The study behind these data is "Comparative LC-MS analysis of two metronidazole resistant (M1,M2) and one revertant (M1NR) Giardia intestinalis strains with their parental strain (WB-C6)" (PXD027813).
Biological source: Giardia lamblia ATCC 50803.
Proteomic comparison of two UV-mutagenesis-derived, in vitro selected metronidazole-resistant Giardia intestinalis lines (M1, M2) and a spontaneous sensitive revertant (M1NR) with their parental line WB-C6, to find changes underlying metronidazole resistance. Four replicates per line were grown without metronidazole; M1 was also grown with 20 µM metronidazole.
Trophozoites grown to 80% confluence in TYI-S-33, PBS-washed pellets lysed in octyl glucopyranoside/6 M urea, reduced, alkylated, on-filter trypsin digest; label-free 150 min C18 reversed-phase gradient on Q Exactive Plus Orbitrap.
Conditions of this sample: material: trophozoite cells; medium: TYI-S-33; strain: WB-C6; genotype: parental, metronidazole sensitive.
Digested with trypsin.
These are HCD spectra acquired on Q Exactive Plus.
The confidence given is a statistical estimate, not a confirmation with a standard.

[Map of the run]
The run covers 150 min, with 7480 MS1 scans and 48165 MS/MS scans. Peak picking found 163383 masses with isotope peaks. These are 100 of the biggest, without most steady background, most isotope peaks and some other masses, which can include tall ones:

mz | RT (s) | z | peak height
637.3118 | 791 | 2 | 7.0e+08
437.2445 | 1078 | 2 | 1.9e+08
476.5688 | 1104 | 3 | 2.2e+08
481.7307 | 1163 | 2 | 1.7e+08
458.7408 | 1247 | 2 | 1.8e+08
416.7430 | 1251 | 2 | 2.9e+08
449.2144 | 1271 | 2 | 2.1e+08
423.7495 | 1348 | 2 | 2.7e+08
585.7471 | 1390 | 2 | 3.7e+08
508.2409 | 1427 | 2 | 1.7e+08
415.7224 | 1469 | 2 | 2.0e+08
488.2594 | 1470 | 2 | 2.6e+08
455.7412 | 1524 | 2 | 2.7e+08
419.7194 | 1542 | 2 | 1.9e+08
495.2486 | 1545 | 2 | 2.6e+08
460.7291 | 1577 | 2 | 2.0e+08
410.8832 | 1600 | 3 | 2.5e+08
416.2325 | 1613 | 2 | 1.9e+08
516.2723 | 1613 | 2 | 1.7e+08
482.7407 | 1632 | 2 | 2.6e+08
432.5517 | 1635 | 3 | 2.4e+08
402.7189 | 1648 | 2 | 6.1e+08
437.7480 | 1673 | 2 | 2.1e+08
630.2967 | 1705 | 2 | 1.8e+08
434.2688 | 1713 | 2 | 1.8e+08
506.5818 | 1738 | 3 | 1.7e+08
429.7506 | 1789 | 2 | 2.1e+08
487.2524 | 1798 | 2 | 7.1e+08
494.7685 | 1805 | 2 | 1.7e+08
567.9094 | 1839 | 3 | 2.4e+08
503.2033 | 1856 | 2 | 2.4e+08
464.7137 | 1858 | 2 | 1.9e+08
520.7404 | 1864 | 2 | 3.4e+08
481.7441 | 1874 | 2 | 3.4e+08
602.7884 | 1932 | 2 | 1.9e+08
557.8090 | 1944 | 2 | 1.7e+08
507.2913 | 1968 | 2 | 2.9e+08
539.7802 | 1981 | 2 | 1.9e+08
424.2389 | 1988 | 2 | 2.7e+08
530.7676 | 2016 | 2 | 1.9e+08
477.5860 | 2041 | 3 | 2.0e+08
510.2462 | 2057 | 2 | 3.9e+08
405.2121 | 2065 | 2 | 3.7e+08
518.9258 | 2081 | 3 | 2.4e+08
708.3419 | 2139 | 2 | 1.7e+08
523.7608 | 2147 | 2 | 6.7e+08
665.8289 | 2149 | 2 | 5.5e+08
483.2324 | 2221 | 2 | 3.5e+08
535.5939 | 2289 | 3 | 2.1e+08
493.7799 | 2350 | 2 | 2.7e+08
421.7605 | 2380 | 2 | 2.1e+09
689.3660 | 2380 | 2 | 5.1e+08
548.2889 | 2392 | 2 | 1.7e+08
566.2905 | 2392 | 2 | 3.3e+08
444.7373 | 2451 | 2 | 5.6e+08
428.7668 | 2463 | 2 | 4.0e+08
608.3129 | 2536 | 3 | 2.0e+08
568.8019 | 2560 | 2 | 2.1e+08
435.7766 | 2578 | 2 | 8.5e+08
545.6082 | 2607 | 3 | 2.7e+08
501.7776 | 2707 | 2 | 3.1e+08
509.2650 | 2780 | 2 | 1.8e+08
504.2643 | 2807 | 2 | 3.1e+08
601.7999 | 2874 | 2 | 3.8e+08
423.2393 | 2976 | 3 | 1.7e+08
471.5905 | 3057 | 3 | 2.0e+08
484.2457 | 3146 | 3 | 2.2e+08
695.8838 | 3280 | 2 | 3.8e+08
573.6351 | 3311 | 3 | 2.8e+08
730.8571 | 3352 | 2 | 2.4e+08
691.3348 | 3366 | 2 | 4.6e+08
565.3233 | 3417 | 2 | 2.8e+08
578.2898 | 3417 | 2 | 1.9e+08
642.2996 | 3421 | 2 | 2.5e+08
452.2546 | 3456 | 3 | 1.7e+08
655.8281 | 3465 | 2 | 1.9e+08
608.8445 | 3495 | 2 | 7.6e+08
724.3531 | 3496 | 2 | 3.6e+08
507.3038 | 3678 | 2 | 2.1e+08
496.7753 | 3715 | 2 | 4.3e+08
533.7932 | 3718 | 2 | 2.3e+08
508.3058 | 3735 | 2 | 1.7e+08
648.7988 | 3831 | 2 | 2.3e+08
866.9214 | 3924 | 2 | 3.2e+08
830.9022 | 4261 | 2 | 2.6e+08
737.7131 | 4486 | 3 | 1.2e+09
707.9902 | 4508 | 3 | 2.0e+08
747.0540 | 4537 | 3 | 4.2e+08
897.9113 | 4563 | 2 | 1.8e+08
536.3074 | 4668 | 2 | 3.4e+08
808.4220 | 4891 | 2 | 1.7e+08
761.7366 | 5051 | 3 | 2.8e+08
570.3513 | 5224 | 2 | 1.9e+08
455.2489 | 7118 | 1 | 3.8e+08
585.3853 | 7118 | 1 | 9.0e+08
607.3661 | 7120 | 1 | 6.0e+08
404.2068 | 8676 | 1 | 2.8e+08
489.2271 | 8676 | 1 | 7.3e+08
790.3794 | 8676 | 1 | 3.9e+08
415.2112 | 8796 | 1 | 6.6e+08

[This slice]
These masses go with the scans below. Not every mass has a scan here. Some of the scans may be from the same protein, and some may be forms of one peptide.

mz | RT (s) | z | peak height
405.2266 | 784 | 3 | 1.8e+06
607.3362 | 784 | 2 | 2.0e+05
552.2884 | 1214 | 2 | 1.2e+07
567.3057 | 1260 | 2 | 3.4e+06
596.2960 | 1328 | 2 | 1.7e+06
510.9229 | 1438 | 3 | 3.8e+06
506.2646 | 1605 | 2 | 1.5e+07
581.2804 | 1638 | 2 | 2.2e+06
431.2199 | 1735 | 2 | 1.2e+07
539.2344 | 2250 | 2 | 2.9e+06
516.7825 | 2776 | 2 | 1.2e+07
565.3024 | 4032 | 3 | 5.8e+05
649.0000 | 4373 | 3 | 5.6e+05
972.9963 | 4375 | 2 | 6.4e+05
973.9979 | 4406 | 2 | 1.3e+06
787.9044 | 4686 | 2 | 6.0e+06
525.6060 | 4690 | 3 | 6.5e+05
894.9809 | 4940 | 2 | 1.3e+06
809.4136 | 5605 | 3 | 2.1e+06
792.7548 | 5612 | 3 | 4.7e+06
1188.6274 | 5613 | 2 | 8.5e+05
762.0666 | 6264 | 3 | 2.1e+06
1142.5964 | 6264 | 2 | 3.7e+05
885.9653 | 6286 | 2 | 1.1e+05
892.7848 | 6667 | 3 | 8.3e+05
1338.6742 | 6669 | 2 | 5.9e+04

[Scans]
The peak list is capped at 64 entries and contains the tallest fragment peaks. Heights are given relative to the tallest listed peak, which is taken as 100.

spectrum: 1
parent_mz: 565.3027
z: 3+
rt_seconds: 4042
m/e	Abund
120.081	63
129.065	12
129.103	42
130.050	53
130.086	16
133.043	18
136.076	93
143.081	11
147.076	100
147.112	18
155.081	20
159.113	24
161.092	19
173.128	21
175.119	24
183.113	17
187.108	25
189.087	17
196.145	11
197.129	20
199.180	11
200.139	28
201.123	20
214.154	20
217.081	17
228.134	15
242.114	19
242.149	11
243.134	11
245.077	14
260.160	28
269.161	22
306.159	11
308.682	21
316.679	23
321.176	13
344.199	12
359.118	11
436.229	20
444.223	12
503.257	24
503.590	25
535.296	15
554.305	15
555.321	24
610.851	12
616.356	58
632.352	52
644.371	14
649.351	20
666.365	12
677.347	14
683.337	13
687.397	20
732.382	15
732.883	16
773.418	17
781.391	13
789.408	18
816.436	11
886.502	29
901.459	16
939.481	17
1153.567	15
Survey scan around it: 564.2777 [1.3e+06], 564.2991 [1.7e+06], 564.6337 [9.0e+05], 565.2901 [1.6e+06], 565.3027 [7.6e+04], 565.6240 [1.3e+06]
Assignments:
147.112  y1
321.176  y3
161.092  y3++
677.347  y6
732.382  y13++
789.408  y14++
228.134  b2
129.103  y1-H2O
130.086  y1-NH3
200.139  a2
732.883  y13++ M+1
Assignment: LNDELSTLKDQLSSK via the M+3 peak
Match probability: 60%

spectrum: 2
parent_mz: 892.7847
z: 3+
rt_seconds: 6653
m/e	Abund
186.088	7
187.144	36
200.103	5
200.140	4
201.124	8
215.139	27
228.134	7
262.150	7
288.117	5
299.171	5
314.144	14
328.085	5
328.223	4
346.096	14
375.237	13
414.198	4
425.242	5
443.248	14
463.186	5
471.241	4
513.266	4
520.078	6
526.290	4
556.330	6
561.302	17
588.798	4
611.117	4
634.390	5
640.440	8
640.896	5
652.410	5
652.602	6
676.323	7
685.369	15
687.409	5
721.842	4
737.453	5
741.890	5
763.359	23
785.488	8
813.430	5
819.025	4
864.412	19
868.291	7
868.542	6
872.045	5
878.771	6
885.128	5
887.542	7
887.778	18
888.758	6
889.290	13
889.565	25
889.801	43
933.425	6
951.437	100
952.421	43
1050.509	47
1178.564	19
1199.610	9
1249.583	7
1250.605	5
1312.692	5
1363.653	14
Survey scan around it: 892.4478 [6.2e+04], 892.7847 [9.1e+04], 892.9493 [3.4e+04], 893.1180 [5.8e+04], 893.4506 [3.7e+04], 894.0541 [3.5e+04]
Assignments:
262.150  y2
375.237  y3
561.302  y5
676.323  y6
763.359  y7
864.412  y8
951.437  y9
1050.509  y10
1178.564  y11
1249.583  y12
1363.653  y13
215.139  b2
328.223  b3
443.248  b4
556.330  b5
685.369  b6
813.430  b7
1199.610  b11
1312.692  b12
933.425  y9-H2O
425.242  b4-H2O
187.144  a2
186.088  internal-NA
200.103  internal-AQ
200.140  internal-IN-CO
201.124  internal-SL
228.134  internal-IN
299.171  internal-AIN
314.144  internal-NAQ
414.198  internal-DAIN
471.241  internal-IDLE
Assignment: TIIDLEQSLDAINAQVSTSDADISR via the M+1 peak
Match probability: 99%

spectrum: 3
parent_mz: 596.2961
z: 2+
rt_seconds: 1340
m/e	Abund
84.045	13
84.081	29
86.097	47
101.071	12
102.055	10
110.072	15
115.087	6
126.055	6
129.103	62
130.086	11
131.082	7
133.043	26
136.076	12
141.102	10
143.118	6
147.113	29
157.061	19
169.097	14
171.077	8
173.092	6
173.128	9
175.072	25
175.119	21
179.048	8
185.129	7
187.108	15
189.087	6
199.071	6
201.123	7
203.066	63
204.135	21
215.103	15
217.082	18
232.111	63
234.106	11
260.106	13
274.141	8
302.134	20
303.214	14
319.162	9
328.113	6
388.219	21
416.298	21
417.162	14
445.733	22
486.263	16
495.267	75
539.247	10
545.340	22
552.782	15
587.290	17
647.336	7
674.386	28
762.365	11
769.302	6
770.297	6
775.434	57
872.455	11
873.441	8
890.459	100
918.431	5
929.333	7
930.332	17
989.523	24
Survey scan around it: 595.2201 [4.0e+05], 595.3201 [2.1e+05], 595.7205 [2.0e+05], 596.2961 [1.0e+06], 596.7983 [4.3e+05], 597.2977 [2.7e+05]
Assignments:
147.113  y1
303.214  y2
416.298  y3
545.340  y4
674.386  y5
775.434  y6
388.219  y6++
890.459  y7
445.733  y7++
989.523  y8
495.267  y8++
552.782  y9++
203.066  b2
302.134  b3
417.162  b4
129.103  y1-H2O
130.086  y1-NH3
872.455  y7-H2O
486.263  y8-H2O++
175.072  a2
274.141  a3
587.290  prec-H2O++
187.108  internal-DV-CO
189.087  internal-DT-CO
199.071  internal-DT-H2O
215.103  internal-DV
217.082  internal-DT
84.045  immonium E-H2O
84.081  immonium K-NH3
86.097  immonium L/I
102.055  immonium E
Assignment: SDVDTEELRK
Match probability: 99%
Looks chimeric with: C[Carbamidomethyl]VC[Carbamidomethyl]DDGYDGK (2+), giving y2 204.135, b2 260.106, y3 319.162, y5 539.247, y7 769.302, y8 929.333

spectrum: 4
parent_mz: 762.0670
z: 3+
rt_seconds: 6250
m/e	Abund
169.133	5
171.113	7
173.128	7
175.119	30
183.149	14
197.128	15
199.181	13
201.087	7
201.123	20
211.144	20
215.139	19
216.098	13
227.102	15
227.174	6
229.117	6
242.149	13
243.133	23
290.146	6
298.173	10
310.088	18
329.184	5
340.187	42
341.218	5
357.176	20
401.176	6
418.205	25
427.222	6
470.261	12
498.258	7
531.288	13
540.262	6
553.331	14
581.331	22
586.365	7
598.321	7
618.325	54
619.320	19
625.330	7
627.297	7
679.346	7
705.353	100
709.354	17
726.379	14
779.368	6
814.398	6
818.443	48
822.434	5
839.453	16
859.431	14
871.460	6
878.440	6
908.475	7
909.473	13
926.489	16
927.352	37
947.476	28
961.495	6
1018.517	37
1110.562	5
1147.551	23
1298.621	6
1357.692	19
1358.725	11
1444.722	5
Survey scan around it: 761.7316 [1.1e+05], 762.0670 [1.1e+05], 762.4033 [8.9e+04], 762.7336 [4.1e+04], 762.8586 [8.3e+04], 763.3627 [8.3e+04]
Assignments:
175.119  y1
290.146  y2
418.205  y3
531.288  y4
618.325  y5
705.353  y6
818.443  y7
947.476  y8
1018.517  y9
1147.551  y10
1357.692  y12
679.346  y12++
1444.722  y13
243.133  b2
357.176  b3
470.261  b4
598.321  b6
726.379  b7
839.453  b8
926.489  b9
401.176  y3-NH3
709.354  b7-NH3
822.434  b8-NH3
908.475  b9-H2O
909.473  b9-NH3
215.139  a2
329.184  a3
171.113  internal-LG
173.128  internal-IS-CO
183.149  internal-PL-CO
201.087  internal-EA
201.123  internal-IS
211.144  internal-PL
242.149  internal-QI
298.173  internal-ISP
340.187  internal-PLE
427.222  internal-SPLE
540.262  internal-PLEAE
Assignment: IENLGAQISPLEAELSSLQDR via the M+1 peak
Match probability: 99%

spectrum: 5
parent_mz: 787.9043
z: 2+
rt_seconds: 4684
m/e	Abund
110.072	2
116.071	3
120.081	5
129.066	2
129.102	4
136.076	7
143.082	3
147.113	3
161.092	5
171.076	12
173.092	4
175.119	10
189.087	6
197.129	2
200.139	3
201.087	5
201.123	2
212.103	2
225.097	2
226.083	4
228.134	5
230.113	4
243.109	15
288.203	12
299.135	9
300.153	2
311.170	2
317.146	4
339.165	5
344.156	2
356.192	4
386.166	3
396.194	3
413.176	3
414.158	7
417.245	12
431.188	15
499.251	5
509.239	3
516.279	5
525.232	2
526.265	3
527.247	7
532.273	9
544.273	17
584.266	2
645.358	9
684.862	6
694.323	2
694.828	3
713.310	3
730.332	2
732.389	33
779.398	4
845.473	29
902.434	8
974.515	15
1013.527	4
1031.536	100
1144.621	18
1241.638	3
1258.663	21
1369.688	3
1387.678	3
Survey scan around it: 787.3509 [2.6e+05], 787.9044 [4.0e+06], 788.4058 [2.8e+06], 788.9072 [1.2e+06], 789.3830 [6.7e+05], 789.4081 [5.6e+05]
Assignments:
175.119  y1
288.203  y2
417.245  y3
532.273  y4
645.358  y5
732.389  y6
845.473  y7
974.515  y8
1031.536  y9
1144.621  y10
1258.663  y11
189.087  b2
317.146  b3
431.188  b4
544.273  b5
730.332  b7
1013.527  y9-H2O
1241.638  y11-NH3
1369.688  y12-NH3
684.862  y12-H2O++
171.076  b2-H2O
299.135  b3-H2O
413.176  b4-H2O
414.158  b4-NH3
526.265  b5-H2O
527.247  b5-NH3
584.266  b6-NH3
713.310  b7-NH3
161.092  a2
516.279  a5
779.398  prec-NH3++
200.139  internal-NL-CO
201.123  internal-LS
212.103  internal-TQ-H2O
228.134  internal-NL
230.113  internal-TQ
243.109  internal-QN
300.153  internal-LGE
344.156  internal-TQN
356.192  internal-QNL
Assignment: STQNLGELSLDELR
Match probability: 99%

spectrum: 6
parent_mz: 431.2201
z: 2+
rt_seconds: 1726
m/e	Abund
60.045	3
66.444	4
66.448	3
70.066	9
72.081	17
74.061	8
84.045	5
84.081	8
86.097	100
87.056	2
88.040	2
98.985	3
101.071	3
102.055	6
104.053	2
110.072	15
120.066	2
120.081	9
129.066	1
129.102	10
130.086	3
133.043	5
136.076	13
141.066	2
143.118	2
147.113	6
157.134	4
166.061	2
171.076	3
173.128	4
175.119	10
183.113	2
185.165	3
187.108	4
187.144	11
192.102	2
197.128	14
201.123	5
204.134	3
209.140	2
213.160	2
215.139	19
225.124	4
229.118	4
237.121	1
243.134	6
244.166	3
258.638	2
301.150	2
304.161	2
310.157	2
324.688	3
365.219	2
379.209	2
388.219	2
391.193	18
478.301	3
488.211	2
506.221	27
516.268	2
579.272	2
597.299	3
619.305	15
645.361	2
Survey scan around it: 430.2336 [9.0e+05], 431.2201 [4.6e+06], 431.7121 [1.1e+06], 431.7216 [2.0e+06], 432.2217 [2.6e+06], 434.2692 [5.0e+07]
Assignments:
175.119  y1
304.161  y2
391.193  y3
506.221  y4
619.305  y5
310.157  y5++
243.134  b2
488.211  y4-H2O
301.150  y5-H2O++
225.124  b2-H2O
102.055  a1
215.139  a2
201.123  internal-LD-CO
229.118  internal-LD
60.045  immonium S
84.045  immonium E-H2O
86.097  immonium L/I
88.040  immonium D
Assignment: ELLDSER
Match probability: 85%

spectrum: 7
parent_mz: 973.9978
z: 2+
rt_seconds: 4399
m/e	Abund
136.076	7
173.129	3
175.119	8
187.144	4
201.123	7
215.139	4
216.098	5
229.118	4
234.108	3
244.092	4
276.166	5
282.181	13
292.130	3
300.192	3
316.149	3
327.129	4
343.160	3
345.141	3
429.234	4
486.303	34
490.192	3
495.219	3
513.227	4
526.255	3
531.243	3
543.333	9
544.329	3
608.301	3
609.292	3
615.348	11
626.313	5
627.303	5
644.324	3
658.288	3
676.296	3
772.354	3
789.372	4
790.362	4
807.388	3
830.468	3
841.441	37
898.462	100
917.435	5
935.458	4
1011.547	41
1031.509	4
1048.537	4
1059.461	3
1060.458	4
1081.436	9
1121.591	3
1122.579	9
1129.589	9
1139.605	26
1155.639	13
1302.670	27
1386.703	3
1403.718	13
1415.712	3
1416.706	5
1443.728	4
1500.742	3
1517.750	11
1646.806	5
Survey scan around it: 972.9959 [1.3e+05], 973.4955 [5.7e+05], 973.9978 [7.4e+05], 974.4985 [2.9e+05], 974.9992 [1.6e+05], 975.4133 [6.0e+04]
Assignments:
175.119  y1
276.166  y2
486.303  y4
615.348  y5
841.441  y7
898.462  y8
1011.547  y9
1139.605  y10
1302.670  y11
1403.718  y12
1517.750  y13
1646.806  y14
201.123  b2
300.192  b3
429.234  b4
644.324  b6
807.388  b7
1048.537  b9
1121.591  y10-H2O
1122.579  y10-NH3
1500.742  y13-NH3
282.181  b3-H2O
526.255  b5-NH3
626.313  b6-H2O
627.303  b6-NH3
789.372  b7-H2O
790.362  b7-NH3
917.435  b8-H2O
1031.509  b9-NH3
173.129  a2
187.144  internal-LT-CO
215.139  internal-LT
216.098  internal-NT
229.118  internal-VE
244.092  internal-EN
292.130  internal-YQ
316.149  internal-SVE
327.129  internal-ENT-H2O
343.160  internal-VEN
345.141  internal-ENT
136.076  immonium Y
Assignment: LSVENTYQLGPEEPLTR via the M+1 peak
Match probability: 90%

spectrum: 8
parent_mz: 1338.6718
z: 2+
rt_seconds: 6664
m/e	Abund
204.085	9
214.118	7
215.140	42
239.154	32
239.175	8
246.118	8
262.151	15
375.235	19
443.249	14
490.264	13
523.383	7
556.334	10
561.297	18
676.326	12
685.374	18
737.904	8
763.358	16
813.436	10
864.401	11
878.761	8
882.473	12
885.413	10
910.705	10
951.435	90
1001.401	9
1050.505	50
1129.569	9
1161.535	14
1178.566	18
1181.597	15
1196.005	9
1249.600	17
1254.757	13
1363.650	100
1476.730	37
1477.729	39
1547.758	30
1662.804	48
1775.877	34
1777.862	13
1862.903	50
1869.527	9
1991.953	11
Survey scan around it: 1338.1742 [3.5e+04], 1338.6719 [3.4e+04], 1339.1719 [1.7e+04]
Assignments:
262.151  y2
375.235  y3
490.264  y4
561.297  y5
676.326  y6
763.358  y7
864.401  y8
951.435  y9
1050.505  y10
1178.566  y11
1249.600  y12
1363.650  y13
1476.730  y14
1547.758  y15
1662.804  y16
1775.877  y17
1862.903  y18
215.140  b2
443.249  b4
556.334  b5
685.374  b6
813.436  b7
1161.535  y11-NH3
1181.597  b11-H2O
1477.729  y14 M+1
Assignment: TIIDLEQSLDAINAQVSTSDADISR via the M+1 peak
Match probability: 99%

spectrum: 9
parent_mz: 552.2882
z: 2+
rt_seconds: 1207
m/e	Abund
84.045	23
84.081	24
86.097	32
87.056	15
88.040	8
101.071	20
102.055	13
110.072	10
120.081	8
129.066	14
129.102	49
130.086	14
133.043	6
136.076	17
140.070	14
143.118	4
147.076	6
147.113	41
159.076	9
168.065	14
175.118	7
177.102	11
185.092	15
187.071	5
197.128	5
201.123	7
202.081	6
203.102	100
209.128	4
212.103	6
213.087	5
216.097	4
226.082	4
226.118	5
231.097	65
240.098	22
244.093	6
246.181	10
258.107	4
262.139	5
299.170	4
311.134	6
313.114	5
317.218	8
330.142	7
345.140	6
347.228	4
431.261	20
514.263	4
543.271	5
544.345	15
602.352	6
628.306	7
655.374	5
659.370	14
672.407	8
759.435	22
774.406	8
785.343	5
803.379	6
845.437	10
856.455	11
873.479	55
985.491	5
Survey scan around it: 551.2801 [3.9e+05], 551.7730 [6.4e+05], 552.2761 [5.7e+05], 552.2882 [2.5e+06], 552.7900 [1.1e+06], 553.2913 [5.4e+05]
Assignments:
147.113  y1
246.181  y2
317.218  y3
431.261  y4
544.345  y5
672.407  y6
759.435  y7
873.479  y8
231.097  b2
345.140  b3
129.102  y1-H2O
130.086  y1-NH3
655.374  y6-NH3
856.455  y8-NH3
985.491  y9-NH3
213.087  b2-H2O
203.102  a2
202.081  internal-NS
216.097  internal-SQ
226.082  internal-EN-H2O
244.093  internal-EN
299.170  internal-LNA
330.142  internal-NSQ
84.045  immonium E-H2O
84.081  immonium K-NH3
86.097  immonium L/I
87.056  immonium N
101.071  immonium Q
102.055  immonium E
Assignment: TENSQLNAVK
Match probability: 99%

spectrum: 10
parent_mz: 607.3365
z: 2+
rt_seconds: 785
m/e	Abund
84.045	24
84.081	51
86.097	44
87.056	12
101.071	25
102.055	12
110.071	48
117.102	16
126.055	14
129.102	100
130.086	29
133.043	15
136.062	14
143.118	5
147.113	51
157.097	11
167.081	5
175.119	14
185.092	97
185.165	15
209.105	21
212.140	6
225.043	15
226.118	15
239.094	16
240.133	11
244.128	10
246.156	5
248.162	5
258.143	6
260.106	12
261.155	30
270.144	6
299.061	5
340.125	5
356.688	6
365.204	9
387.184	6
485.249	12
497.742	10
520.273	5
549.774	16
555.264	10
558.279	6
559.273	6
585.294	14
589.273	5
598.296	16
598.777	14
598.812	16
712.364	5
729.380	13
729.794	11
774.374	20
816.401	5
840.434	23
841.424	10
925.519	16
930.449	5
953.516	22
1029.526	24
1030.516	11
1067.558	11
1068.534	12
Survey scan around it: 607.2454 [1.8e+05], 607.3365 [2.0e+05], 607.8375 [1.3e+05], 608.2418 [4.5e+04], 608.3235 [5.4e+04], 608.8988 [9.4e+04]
Assignments:
147.113  y1
261.155  y2
712.364  b6
356.688  b6++
840.434  b7
953.516  b8
1067.558  b9
129.102  y1-H2O
130.086  y1-NH3
244.128  y2-NH3
925.519  a8
84.045  immonium E-H2O
84.081  immonium K-NH3
86.097  immonium L/I
87.056  immonium N
101.071  immonium Q
102.055  immonium E
Assignment: LRAENQQLNK
Match probability: 90%

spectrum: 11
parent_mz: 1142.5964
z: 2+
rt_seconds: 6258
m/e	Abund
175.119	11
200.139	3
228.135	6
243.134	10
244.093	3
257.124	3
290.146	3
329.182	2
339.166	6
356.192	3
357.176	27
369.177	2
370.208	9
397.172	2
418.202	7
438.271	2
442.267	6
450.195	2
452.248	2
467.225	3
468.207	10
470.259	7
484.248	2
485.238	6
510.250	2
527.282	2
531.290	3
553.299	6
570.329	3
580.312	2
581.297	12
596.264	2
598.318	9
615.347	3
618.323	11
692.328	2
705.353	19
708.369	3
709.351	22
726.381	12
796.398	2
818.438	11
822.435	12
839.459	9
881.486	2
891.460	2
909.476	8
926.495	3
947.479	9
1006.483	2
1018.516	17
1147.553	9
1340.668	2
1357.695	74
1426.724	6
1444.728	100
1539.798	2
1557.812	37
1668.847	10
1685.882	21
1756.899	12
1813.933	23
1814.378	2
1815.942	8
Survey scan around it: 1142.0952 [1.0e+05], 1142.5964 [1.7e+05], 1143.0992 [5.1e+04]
Assignments:
175.119  y1
290.146  y2
418.202  y3
531.290  y4
618.323  y5
705.353  y6
818.438  y7
947.479  y8
1018.516  y9
1147.553  y10
1357.695  y12
1444.728  y13
1557.812  y14
1685.882  y15
1756.899  y16
1813.933  y17
243.134  b2
357.176  b3
470.259  b4
527.282  b5
598.318  b6
726.381  b7
839.459  b8
926.495  b9
1340.668  y12-NH3
1426.724  y13-H2O
1539.798  y14-H2O
1668.847  y15-NH3
339.166  b3-H2O
452.248  b4-H2O
510.250  b5-NH3
580.312  b6-H2O
581.297  b6-NH3
708.369  b7-H2O
709.351  b7-NH3
822.435  b8-NH3
909.476  b9-NH3
329.182  a3
442.267  a4
200.139  internal-NL-CO
228.135  internal-NL
244.093  internal-EN
257.124  internal-GAQ
356.192  internal-NLGA
370.208  internal-LGAQ
Assignment: IENLGAQISPLEAELSSLQDR via the M+1 peak
Match probability: 99%

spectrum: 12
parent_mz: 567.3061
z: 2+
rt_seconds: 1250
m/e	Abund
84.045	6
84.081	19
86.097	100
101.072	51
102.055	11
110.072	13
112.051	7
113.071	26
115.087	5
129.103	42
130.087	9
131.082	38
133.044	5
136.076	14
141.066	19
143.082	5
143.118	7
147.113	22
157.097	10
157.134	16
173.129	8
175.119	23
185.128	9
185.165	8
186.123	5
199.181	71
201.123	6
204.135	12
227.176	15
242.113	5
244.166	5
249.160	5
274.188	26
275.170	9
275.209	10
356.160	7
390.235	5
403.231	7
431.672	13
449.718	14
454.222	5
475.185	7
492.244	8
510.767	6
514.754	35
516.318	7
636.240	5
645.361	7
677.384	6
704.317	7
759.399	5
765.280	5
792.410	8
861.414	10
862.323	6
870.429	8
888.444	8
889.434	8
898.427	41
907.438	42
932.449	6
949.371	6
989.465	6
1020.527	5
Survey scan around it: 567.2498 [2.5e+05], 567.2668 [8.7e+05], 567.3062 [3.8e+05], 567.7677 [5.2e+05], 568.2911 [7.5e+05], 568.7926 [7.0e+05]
Assignments:
147.113  y1
275.209  y2
390.235  y3
677.384  y6
792.410  y7
907.438  y8
454.222  y8++
1020.527  y9
510.767  y9++
227.176  b2
129.103  y1-H2O
130.087  y1-NH3
889.434  y8-H2O
199.181  a2
84.081  immonium K-NH3
86.097  immonium L/I
Assignment: LIDDSTVDKK
Match probability: 99%
Looks chimeric with: RFVEEAEAGK (2+), giving y2 204.135, y3 275.170, b7 861.414, b8 932.449, b9 989.465

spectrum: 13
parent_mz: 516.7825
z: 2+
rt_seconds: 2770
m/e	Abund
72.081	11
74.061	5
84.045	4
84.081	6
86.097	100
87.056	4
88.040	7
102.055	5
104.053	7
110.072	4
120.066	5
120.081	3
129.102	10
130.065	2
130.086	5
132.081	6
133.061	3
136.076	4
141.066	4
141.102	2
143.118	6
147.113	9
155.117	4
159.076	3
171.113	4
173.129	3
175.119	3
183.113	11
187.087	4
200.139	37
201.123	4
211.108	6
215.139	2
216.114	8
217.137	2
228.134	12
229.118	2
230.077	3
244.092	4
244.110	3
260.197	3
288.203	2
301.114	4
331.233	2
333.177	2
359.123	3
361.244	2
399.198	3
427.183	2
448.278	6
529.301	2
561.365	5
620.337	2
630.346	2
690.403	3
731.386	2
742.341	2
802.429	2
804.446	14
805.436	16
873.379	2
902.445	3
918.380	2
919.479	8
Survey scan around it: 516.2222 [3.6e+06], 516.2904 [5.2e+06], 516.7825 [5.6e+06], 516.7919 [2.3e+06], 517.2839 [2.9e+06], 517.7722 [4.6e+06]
Assignments:
147.113  y1
260.197  y2
361.244  y3
448.278  y4
561.365  y5
690.403  y6
805.436  y7
919.479  y8
228.134  b2
129.102  y1-H2O
130.086  y1-NH3
902.445  y8-NH3
211.108  b2-NH3
200.139  a2
173.129  internal-LS-CO
183.113  internal-LS-H2O
201.123  internal-LS
215.139  internal-TL
230.077  internal-ND
359.123  internal-NDE
74.061  immonium T
84.045  immonium E-H2O
84.081  immonium K-NH3
86.097  immonium L/I
87.056  immonium N
88.040  immonium D
102.055  immonium E
Assignment: LNDELSTLK
Match probability: 99%

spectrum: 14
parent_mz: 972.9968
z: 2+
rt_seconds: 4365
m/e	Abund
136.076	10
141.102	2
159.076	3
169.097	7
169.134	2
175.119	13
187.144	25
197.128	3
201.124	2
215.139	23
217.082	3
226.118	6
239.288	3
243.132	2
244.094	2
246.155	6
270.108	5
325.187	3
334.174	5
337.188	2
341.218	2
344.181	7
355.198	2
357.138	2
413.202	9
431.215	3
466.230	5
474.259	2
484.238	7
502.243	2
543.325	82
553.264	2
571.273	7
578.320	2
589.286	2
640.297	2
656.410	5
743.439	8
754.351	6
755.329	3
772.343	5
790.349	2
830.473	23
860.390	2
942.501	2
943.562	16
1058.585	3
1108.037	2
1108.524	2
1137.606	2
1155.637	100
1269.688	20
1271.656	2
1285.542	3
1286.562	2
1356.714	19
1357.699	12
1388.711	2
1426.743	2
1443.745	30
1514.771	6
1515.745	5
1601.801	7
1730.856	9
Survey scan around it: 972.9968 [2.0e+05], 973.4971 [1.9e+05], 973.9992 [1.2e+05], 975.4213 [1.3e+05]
Assignments:
175.119  y1
246.155  y2
543.325  y5
656.410  y6
743.439  y7
830.473  y8
943.562  y9
1058.585  y10
1155.637  y11
578.320  y11++
1269.688  y12
1356.714  y13
1443.745  y14
1514.771  y15
1601.801  y16
1730.856  y17
215.139  b2
344.181  b3
431.215  b4
502.243  b5
589.286  b6
790.349  b8
197.128  b2-H2O
413.202  b4-H2O
484.238  b5-H2O
571.273  b6-H2O
772.343  b8-H2O
187.144  a2
474.259  a5
159.076  internal-SA
201.124  internal-LS
217.082  internal-ES
243.132  internal-IE
Assignment: TIESASSNPDLSSIPSLAR
Match probability: 99%

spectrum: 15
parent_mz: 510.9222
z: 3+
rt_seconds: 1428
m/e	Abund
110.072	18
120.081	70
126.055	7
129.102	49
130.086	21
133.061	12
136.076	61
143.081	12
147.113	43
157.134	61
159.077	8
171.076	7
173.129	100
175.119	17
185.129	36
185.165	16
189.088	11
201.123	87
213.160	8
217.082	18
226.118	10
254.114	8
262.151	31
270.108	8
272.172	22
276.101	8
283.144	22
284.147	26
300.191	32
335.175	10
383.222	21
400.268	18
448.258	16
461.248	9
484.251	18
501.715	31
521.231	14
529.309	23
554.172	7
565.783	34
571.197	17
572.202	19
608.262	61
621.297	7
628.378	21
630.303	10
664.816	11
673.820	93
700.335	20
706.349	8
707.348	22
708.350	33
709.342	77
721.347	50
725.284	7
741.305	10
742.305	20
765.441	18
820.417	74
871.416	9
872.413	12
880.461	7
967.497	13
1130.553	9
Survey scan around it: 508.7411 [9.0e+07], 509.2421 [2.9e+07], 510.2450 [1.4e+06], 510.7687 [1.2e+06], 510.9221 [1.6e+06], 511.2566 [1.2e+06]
Assignments:
175.119  y1
272.172  y2
400.268  y3
529.309  y4
628.378  y5
765.441  y6
383.222  y6++
880.461  y7
967.497  y8
484.251  y8++
1130.553  y9
565.783  y9++
673.820  y11++
709.342  y12++
185.129  b2
630.303  b11++
664.816  y11-H2O++
700.335  y12-H2O++
621.297  b11-H2O++
157.134  a2
110.072  immonium H
136.076  immonium Y
Assignment: IASEYSDHVEKPR
Match probability: 99%

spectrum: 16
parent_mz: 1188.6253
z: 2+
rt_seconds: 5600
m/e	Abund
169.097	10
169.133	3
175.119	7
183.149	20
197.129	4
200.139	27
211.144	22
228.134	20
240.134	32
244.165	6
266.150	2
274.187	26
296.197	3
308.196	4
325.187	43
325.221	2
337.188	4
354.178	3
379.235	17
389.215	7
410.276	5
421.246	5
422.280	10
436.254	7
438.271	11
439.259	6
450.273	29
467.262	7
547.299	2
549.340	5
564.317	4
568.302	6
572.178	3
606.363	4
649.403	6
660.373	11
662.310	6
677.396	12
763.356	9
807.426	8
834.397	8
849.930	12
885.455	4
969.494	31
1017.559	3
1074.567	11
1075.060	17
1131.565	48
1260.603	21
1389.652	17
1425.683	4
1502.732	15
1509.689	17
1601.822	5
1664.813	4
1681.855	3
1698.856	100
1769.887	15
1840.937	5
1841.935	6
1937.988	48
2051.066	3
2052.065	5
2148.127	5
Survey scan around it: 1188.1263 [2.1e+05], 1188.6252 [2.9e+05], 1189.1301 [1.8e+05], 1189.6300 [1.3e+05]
Assignments:
175.119  y1
274.187  y2
389.215  y3
662.310  y6
763.356  y7
834.397  y8
1131.565  y11
1260.603  y12
1389.652  y13
1502.732  y14
1698.856  y16
849.930  y16++
1769.887  y17
885.455  y17++
1840.937  y18
1937.988  y19
969.494  y19++
2051.066  y20
2148.127  y21
1074.567  y21++
228.134  b2
325.187  b3
438.271  b4
606.363  b6
677.396  b7
421.246  b4-NH3
660.373  b7-NH3
200.139  a2
410.276  a4
649.403  a7
169.097  internal-PA
169.133  internal-PV-CO
183.149  internal-LP-CO
197.129  internal-PV
211.144  internal-LP
240.134  internal-PAA
308.196  internal-PLP
337.188  internal-PAAP
379.235  internal-PLPA
436.254  internal-PAAPV
450.273  internal-PLPAA
549.340  internal-PAAPVL
568.302  internal-PVLEE
1075.060  y21++ M+1
1841.935  y18 M+1
2052.065  y20 M+1
Assignment: NLPLPAAPVLEEPSLATGTDDVR via the M+1 peak
Match probability: 99%

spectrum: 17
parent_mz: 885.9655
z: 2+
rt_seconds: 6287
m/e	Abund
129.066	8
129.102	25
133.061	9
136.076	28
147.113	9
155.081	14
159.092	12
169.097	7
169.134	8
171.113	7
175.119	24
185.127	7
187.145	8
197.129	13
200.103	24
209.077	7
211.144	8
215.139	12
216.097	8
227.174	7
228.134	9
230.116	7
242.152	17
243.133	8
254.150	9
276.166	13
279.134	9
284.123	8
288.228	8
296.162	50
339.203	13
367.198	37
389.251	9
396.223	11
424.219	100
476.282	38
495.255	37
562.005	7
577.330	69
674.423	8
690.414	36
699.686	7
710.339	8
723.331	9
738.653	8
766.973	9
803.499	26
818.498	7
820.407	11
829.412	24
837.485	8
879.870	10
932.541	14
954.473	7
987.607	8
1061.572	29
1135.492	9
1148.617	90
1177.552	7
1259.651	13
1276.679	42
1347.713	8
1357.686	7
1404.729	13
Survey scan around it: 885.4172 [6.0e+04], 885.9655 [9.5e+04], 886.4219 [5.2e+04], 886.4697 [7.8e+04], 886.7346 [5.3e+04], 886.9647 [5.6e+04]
Assignments:
175.119  y1
276.166  y2
389.251  y3
476.282  y4
577.330  y5
690.414  y6
803.499  y7
932.541  y8
1061.572  y9
1148.617  y10
1276.679  y11
1347.713  y12
1404.729  y13
296.162  b3
367.198  b4
424.219  b5
495.255  b6
710.339  b8
1259.651  y11-NH3
279.134  b3-NH3
197.129  a2
339.203  a4
396.223  a5
129.066  internal-AG
185.127  internal-IA
187.145  internal-IT-CO
200.103  internal-AQ
215.139  internal-IT
216.097  internal-QS
227.174  internal-LI
243.133  internal-EL
Assignment: [Gln->pyro-Glu]-QIAAGAQSEELITSLTR
Match probability: 99%

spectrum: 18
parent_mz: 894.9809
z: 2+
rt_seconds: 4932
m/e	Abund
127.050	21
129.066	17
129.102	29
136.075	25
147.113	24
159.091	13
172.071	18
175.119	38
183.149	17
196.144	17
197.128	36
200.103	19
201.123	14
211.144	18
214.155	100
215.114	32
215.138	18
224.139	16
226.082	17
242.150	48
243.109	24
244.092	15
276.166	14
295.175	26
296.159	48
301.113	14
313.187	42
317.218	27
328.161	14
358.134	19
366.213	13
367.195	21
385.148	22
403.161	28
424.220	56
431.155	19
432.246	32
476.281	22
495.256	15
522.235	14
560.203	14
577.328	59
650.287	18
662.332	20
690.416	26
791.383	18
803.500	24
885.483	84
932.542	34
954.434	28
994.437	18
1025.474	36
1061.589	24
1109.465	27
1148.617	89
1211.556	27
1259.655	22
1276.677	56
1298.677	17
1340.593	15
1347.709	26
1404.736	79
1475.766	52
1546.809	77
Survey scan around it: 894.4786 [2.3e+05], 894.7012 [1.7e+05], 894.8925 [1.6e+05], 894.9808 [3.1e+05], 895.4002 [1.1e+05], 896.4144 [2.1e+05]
Assignments:
175.119  y1
276.166  y2
476.281  y4
577.328  y5
690.416  y6
803.500  y7
932.542  y8
1061.589  y9
1148.617  y10
1276.677  y11
1347.709  y12
1404.736  y13
1475.766  y14
1546.809  y15
242.150  b2
313.187  b3
1259.655  y11-NH3
224.139  b2-H2O
295.175  b3-H2O
296.159  b3-NH3
366.213  b4-H2O
367.195  b4-NH3
424.220  b5-NH3
495.256  b6-NH3
214.155  a2
885.483  prec-H2O++
129.066  internal-AG
197.128  internal-IT-H2O
200.103  internal-AQ
201.123  internal-SL
215.138  internal-IT
328.161  internal-AGAQ
Assignment: QIAAGAQSEELITSLTR via the M+1 peak
Match probability: 99%

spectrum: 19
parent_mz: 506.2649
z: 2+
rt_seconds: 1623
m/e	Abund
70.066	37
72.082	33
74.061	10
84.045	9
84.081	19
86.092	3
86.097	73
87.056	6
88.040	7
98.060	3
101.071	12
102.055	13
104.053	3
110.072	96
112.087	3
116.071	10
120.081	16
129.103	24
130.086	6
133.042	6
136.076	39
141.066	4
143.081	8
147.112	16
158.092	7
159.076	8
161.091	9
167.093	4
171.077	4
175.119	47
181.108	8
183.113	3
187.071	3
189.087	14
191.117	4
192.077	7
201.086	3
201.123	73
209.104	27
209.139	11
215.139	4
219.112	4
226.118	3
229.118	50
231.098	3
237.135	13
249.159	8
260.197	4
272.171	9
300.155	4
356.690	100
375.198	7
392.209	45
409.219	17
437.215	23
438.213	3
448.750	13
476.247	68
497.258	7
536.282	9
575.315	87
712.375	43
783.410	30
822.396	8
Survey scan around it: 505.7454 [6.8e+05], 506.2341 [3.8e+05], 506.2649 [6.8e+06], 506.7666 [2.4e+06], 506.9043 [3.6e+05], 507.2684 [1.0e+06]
Assignments:
175.119  y1
375.198  y3
476.247  y4
575.315  y5
712.375  y6
356.690  y6++
783.410  y7
392.209  y7++
448.750  y8++
229.118  b2
300.155  b3
437.215  b4
219.112  b4++
536.282  b5
158.092  y1-NH3
88.040  a1
201.123  a2
409.219  a4
497.258  prec-H2O++
181.108  internal-AH-CO
201.086  internal-AE
209.104  internal-AH
209.139  internal-HV-CO
237.135  internal-HV
72.082  immonium V
74.061  immonium T
84.045  immonium E-H2O
86.097  immonium L/I
102.055  immonium E
110.072  immonium H
112.087  immonium R-NH3
Assignment: DLAHVTAER
Match probability: 99%

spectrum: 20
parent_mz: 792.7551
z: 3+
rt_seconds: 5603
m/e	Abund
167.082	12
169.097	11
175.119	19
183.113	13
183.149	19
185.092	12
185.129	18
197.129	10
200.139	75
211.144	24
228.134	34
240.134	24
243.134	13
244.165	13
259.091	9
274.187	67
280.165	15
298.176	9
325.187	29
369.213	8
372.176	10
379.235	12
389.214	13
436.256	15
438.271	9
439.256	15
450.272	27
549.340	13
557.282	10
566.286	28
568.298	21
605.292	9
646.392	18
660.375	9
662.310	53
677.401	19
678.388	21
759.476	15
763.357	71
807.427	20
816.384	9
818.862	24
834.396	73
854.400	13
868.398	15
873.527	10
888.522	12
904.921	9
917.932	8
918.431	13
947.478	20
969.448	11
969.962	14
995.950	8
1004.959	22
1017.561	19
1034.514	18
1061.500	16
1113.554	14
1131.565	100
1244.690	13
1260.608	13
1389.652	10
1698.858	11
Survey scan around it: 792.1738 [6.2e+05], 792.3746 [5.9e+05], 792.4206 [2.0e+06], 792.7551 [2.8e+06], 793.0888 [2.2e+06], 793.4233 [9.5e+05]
Assignments:
175.119  y1
274.187  y2
389.214  y3
605.292  y5
662.310  y6
763.357  y7
834.396  y8
947.478  y9
1034.514  y10
1131.565  y11
566.286  y11++
1260.608  y12
1389.652  y13
1698.858  y16
228.134  b2
325.187  b3
438.271  b4
677.401  b7
873.527  b9
1244.690  b12
816.384  y8-H2O
1113.554  y11-H2O
557.282  y11-H2O++
660.375  b7-NH3
200.139  a2
167.082  internal-PS-H2O
169.097  internal-PA
183.149  internal-LP-CO
185.092  internal-PS
185.129  internal-LA
197.129  internal-PV
211.144  internal-LP
240.134  internal-PAA
243.134  internal-LE
259.091  internal-EE
280.165  internal-PSL-H2O
298.176  internal-PSL
369.213  internal-PSLA
372.176  internal-LEE
379.235  internal-PLPA
436.256  internal-PAAPV
439.256  internal-PVLE
450.272  internal-PLPAA
549.340  internal-PAAPVL
568.298  internal-PVLEE
Assignment: NLPLPAAPVLEEPSLATGTDDVR via the M+1 peak
Match probability: 99%

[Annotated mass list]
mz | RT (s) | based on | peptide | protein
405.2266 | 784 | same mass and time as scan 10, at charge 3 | LRAENQQLNK | Ankyrin repeat protein 3 (A0A644EY11)
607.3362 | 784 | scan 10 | LRAENQQLNK | Ankyrin repeat protein 3 (A0A644EY11)
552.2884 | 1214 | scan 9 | TENSQLNAVK | Ankyrin repeat protein 3 (A0A644EY11)
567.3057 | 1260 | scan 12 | LIDDSTVDKK | Ankyrin repeat protein 3 (A0A644EY11)
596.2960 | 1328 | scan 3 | SDVDTEELRK | Ankyrin repeat protein 3 (A0A644EY11)
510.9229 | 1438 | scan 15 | IASEYSDHVEKPR | Ankyrin repeat protein 3 (A0A644EY11)
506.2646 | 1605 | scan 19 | DLAHVTAER | Ankyrin repeat protein 3 (A0A644EY11)
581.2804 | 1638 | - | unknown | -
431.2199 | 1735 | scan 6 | ELLDSER | Ankyrin repeat protein 3 (A0A644EY11)
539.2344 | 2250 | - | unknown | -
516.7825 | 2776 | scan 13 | LNDELSTLK | Ankyrin repeat protein 3 (A0A644EY11)
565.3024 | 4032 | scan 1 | LNDELSTLKDQLSSK via the M+3 peak (uncertain) | Ankyrin repeat protein 3 (A0A644EY11), if the peptide is right
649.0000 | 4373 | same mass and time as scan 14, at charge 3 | TIESASSNPDLSSIPSLAR | Ankyrin repeat protein 3 (A0A644EY11)
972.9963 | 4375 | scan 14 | TIESASSNPDLSSIPSLAR | Ankyrin repeat protein 3 (A0A644EY11)
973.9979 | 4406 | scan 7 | LSVENTYQLGPEEPLTR via the M+1 peak | -
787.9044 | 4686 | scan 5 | STQNLGELSLDELR | Ankyrin repeat protein 3 (A0A644EY11)
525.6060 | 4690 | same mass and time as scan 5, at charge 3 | STQNLGELSLDELR | Ankyrin repeat protein 3 (A0A644EY11)
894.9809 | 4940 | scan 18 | QIAAGAQSEELITSLTR via the M+1 peak | Ankyrin repeat protein 3 (A0A644EY11)
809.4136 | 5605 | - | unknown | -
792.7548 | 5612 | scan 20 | NLPLPAAPVLEEPSLATGTDDVR via the M+1 peak | Ankyrin repeat protein 3 (A0A644EY11)
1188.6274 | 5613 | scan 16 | NLPLPAAPVLEEPSLATGTDDVR via the M+1 peak | Ankyrin repeat protein 3 (A0A644EY11)
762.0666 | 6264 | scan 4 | IENLGAQISPLEAELSSLQDR via the M+1 peak | Ankyrin repeat protein 3 (A0A644EY11)
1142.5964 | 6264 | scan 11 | IENLGAQISPLEAELSSLQDR via the M+1 peak | Ankyrin repeat protein 3 (A0A644EY11)
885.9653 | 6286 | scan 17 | [Gln->pyro-Glu]-QIAAGAQSEELITSLTR | Ankyrin repeat protein 3 (A0A644EY11)
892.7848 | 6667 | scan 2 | TIIDLEQSLDAINAQVSTSDADISR via the M+1 peak | Ankyrin repeat protein 3 (A0A644EY11)
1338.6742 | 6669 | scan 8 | TIIDLEQSLDAINAQVSTSDADISR via the M+1 peak | Ankyrin repeat protein 3 (A0A644EY11)

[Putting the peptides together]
- Scans 2, 3, 4, 5, 6, 8, 9, 10, 11, 12, 13, 14, 15, 16, 17, 18, 19 and 20: 14 peptides of Ankyrin repeat protein 3 (GL50803_0061564, A0A644EY11). These scans cover residues 1443-1471, 1484-1517, 1545-1563, 1568-1588, 1622-1644, 1673-1693, 1704-1730, 1737-1746 and 1780-1792 of its 1832 residues. Scan 1 may belong here too.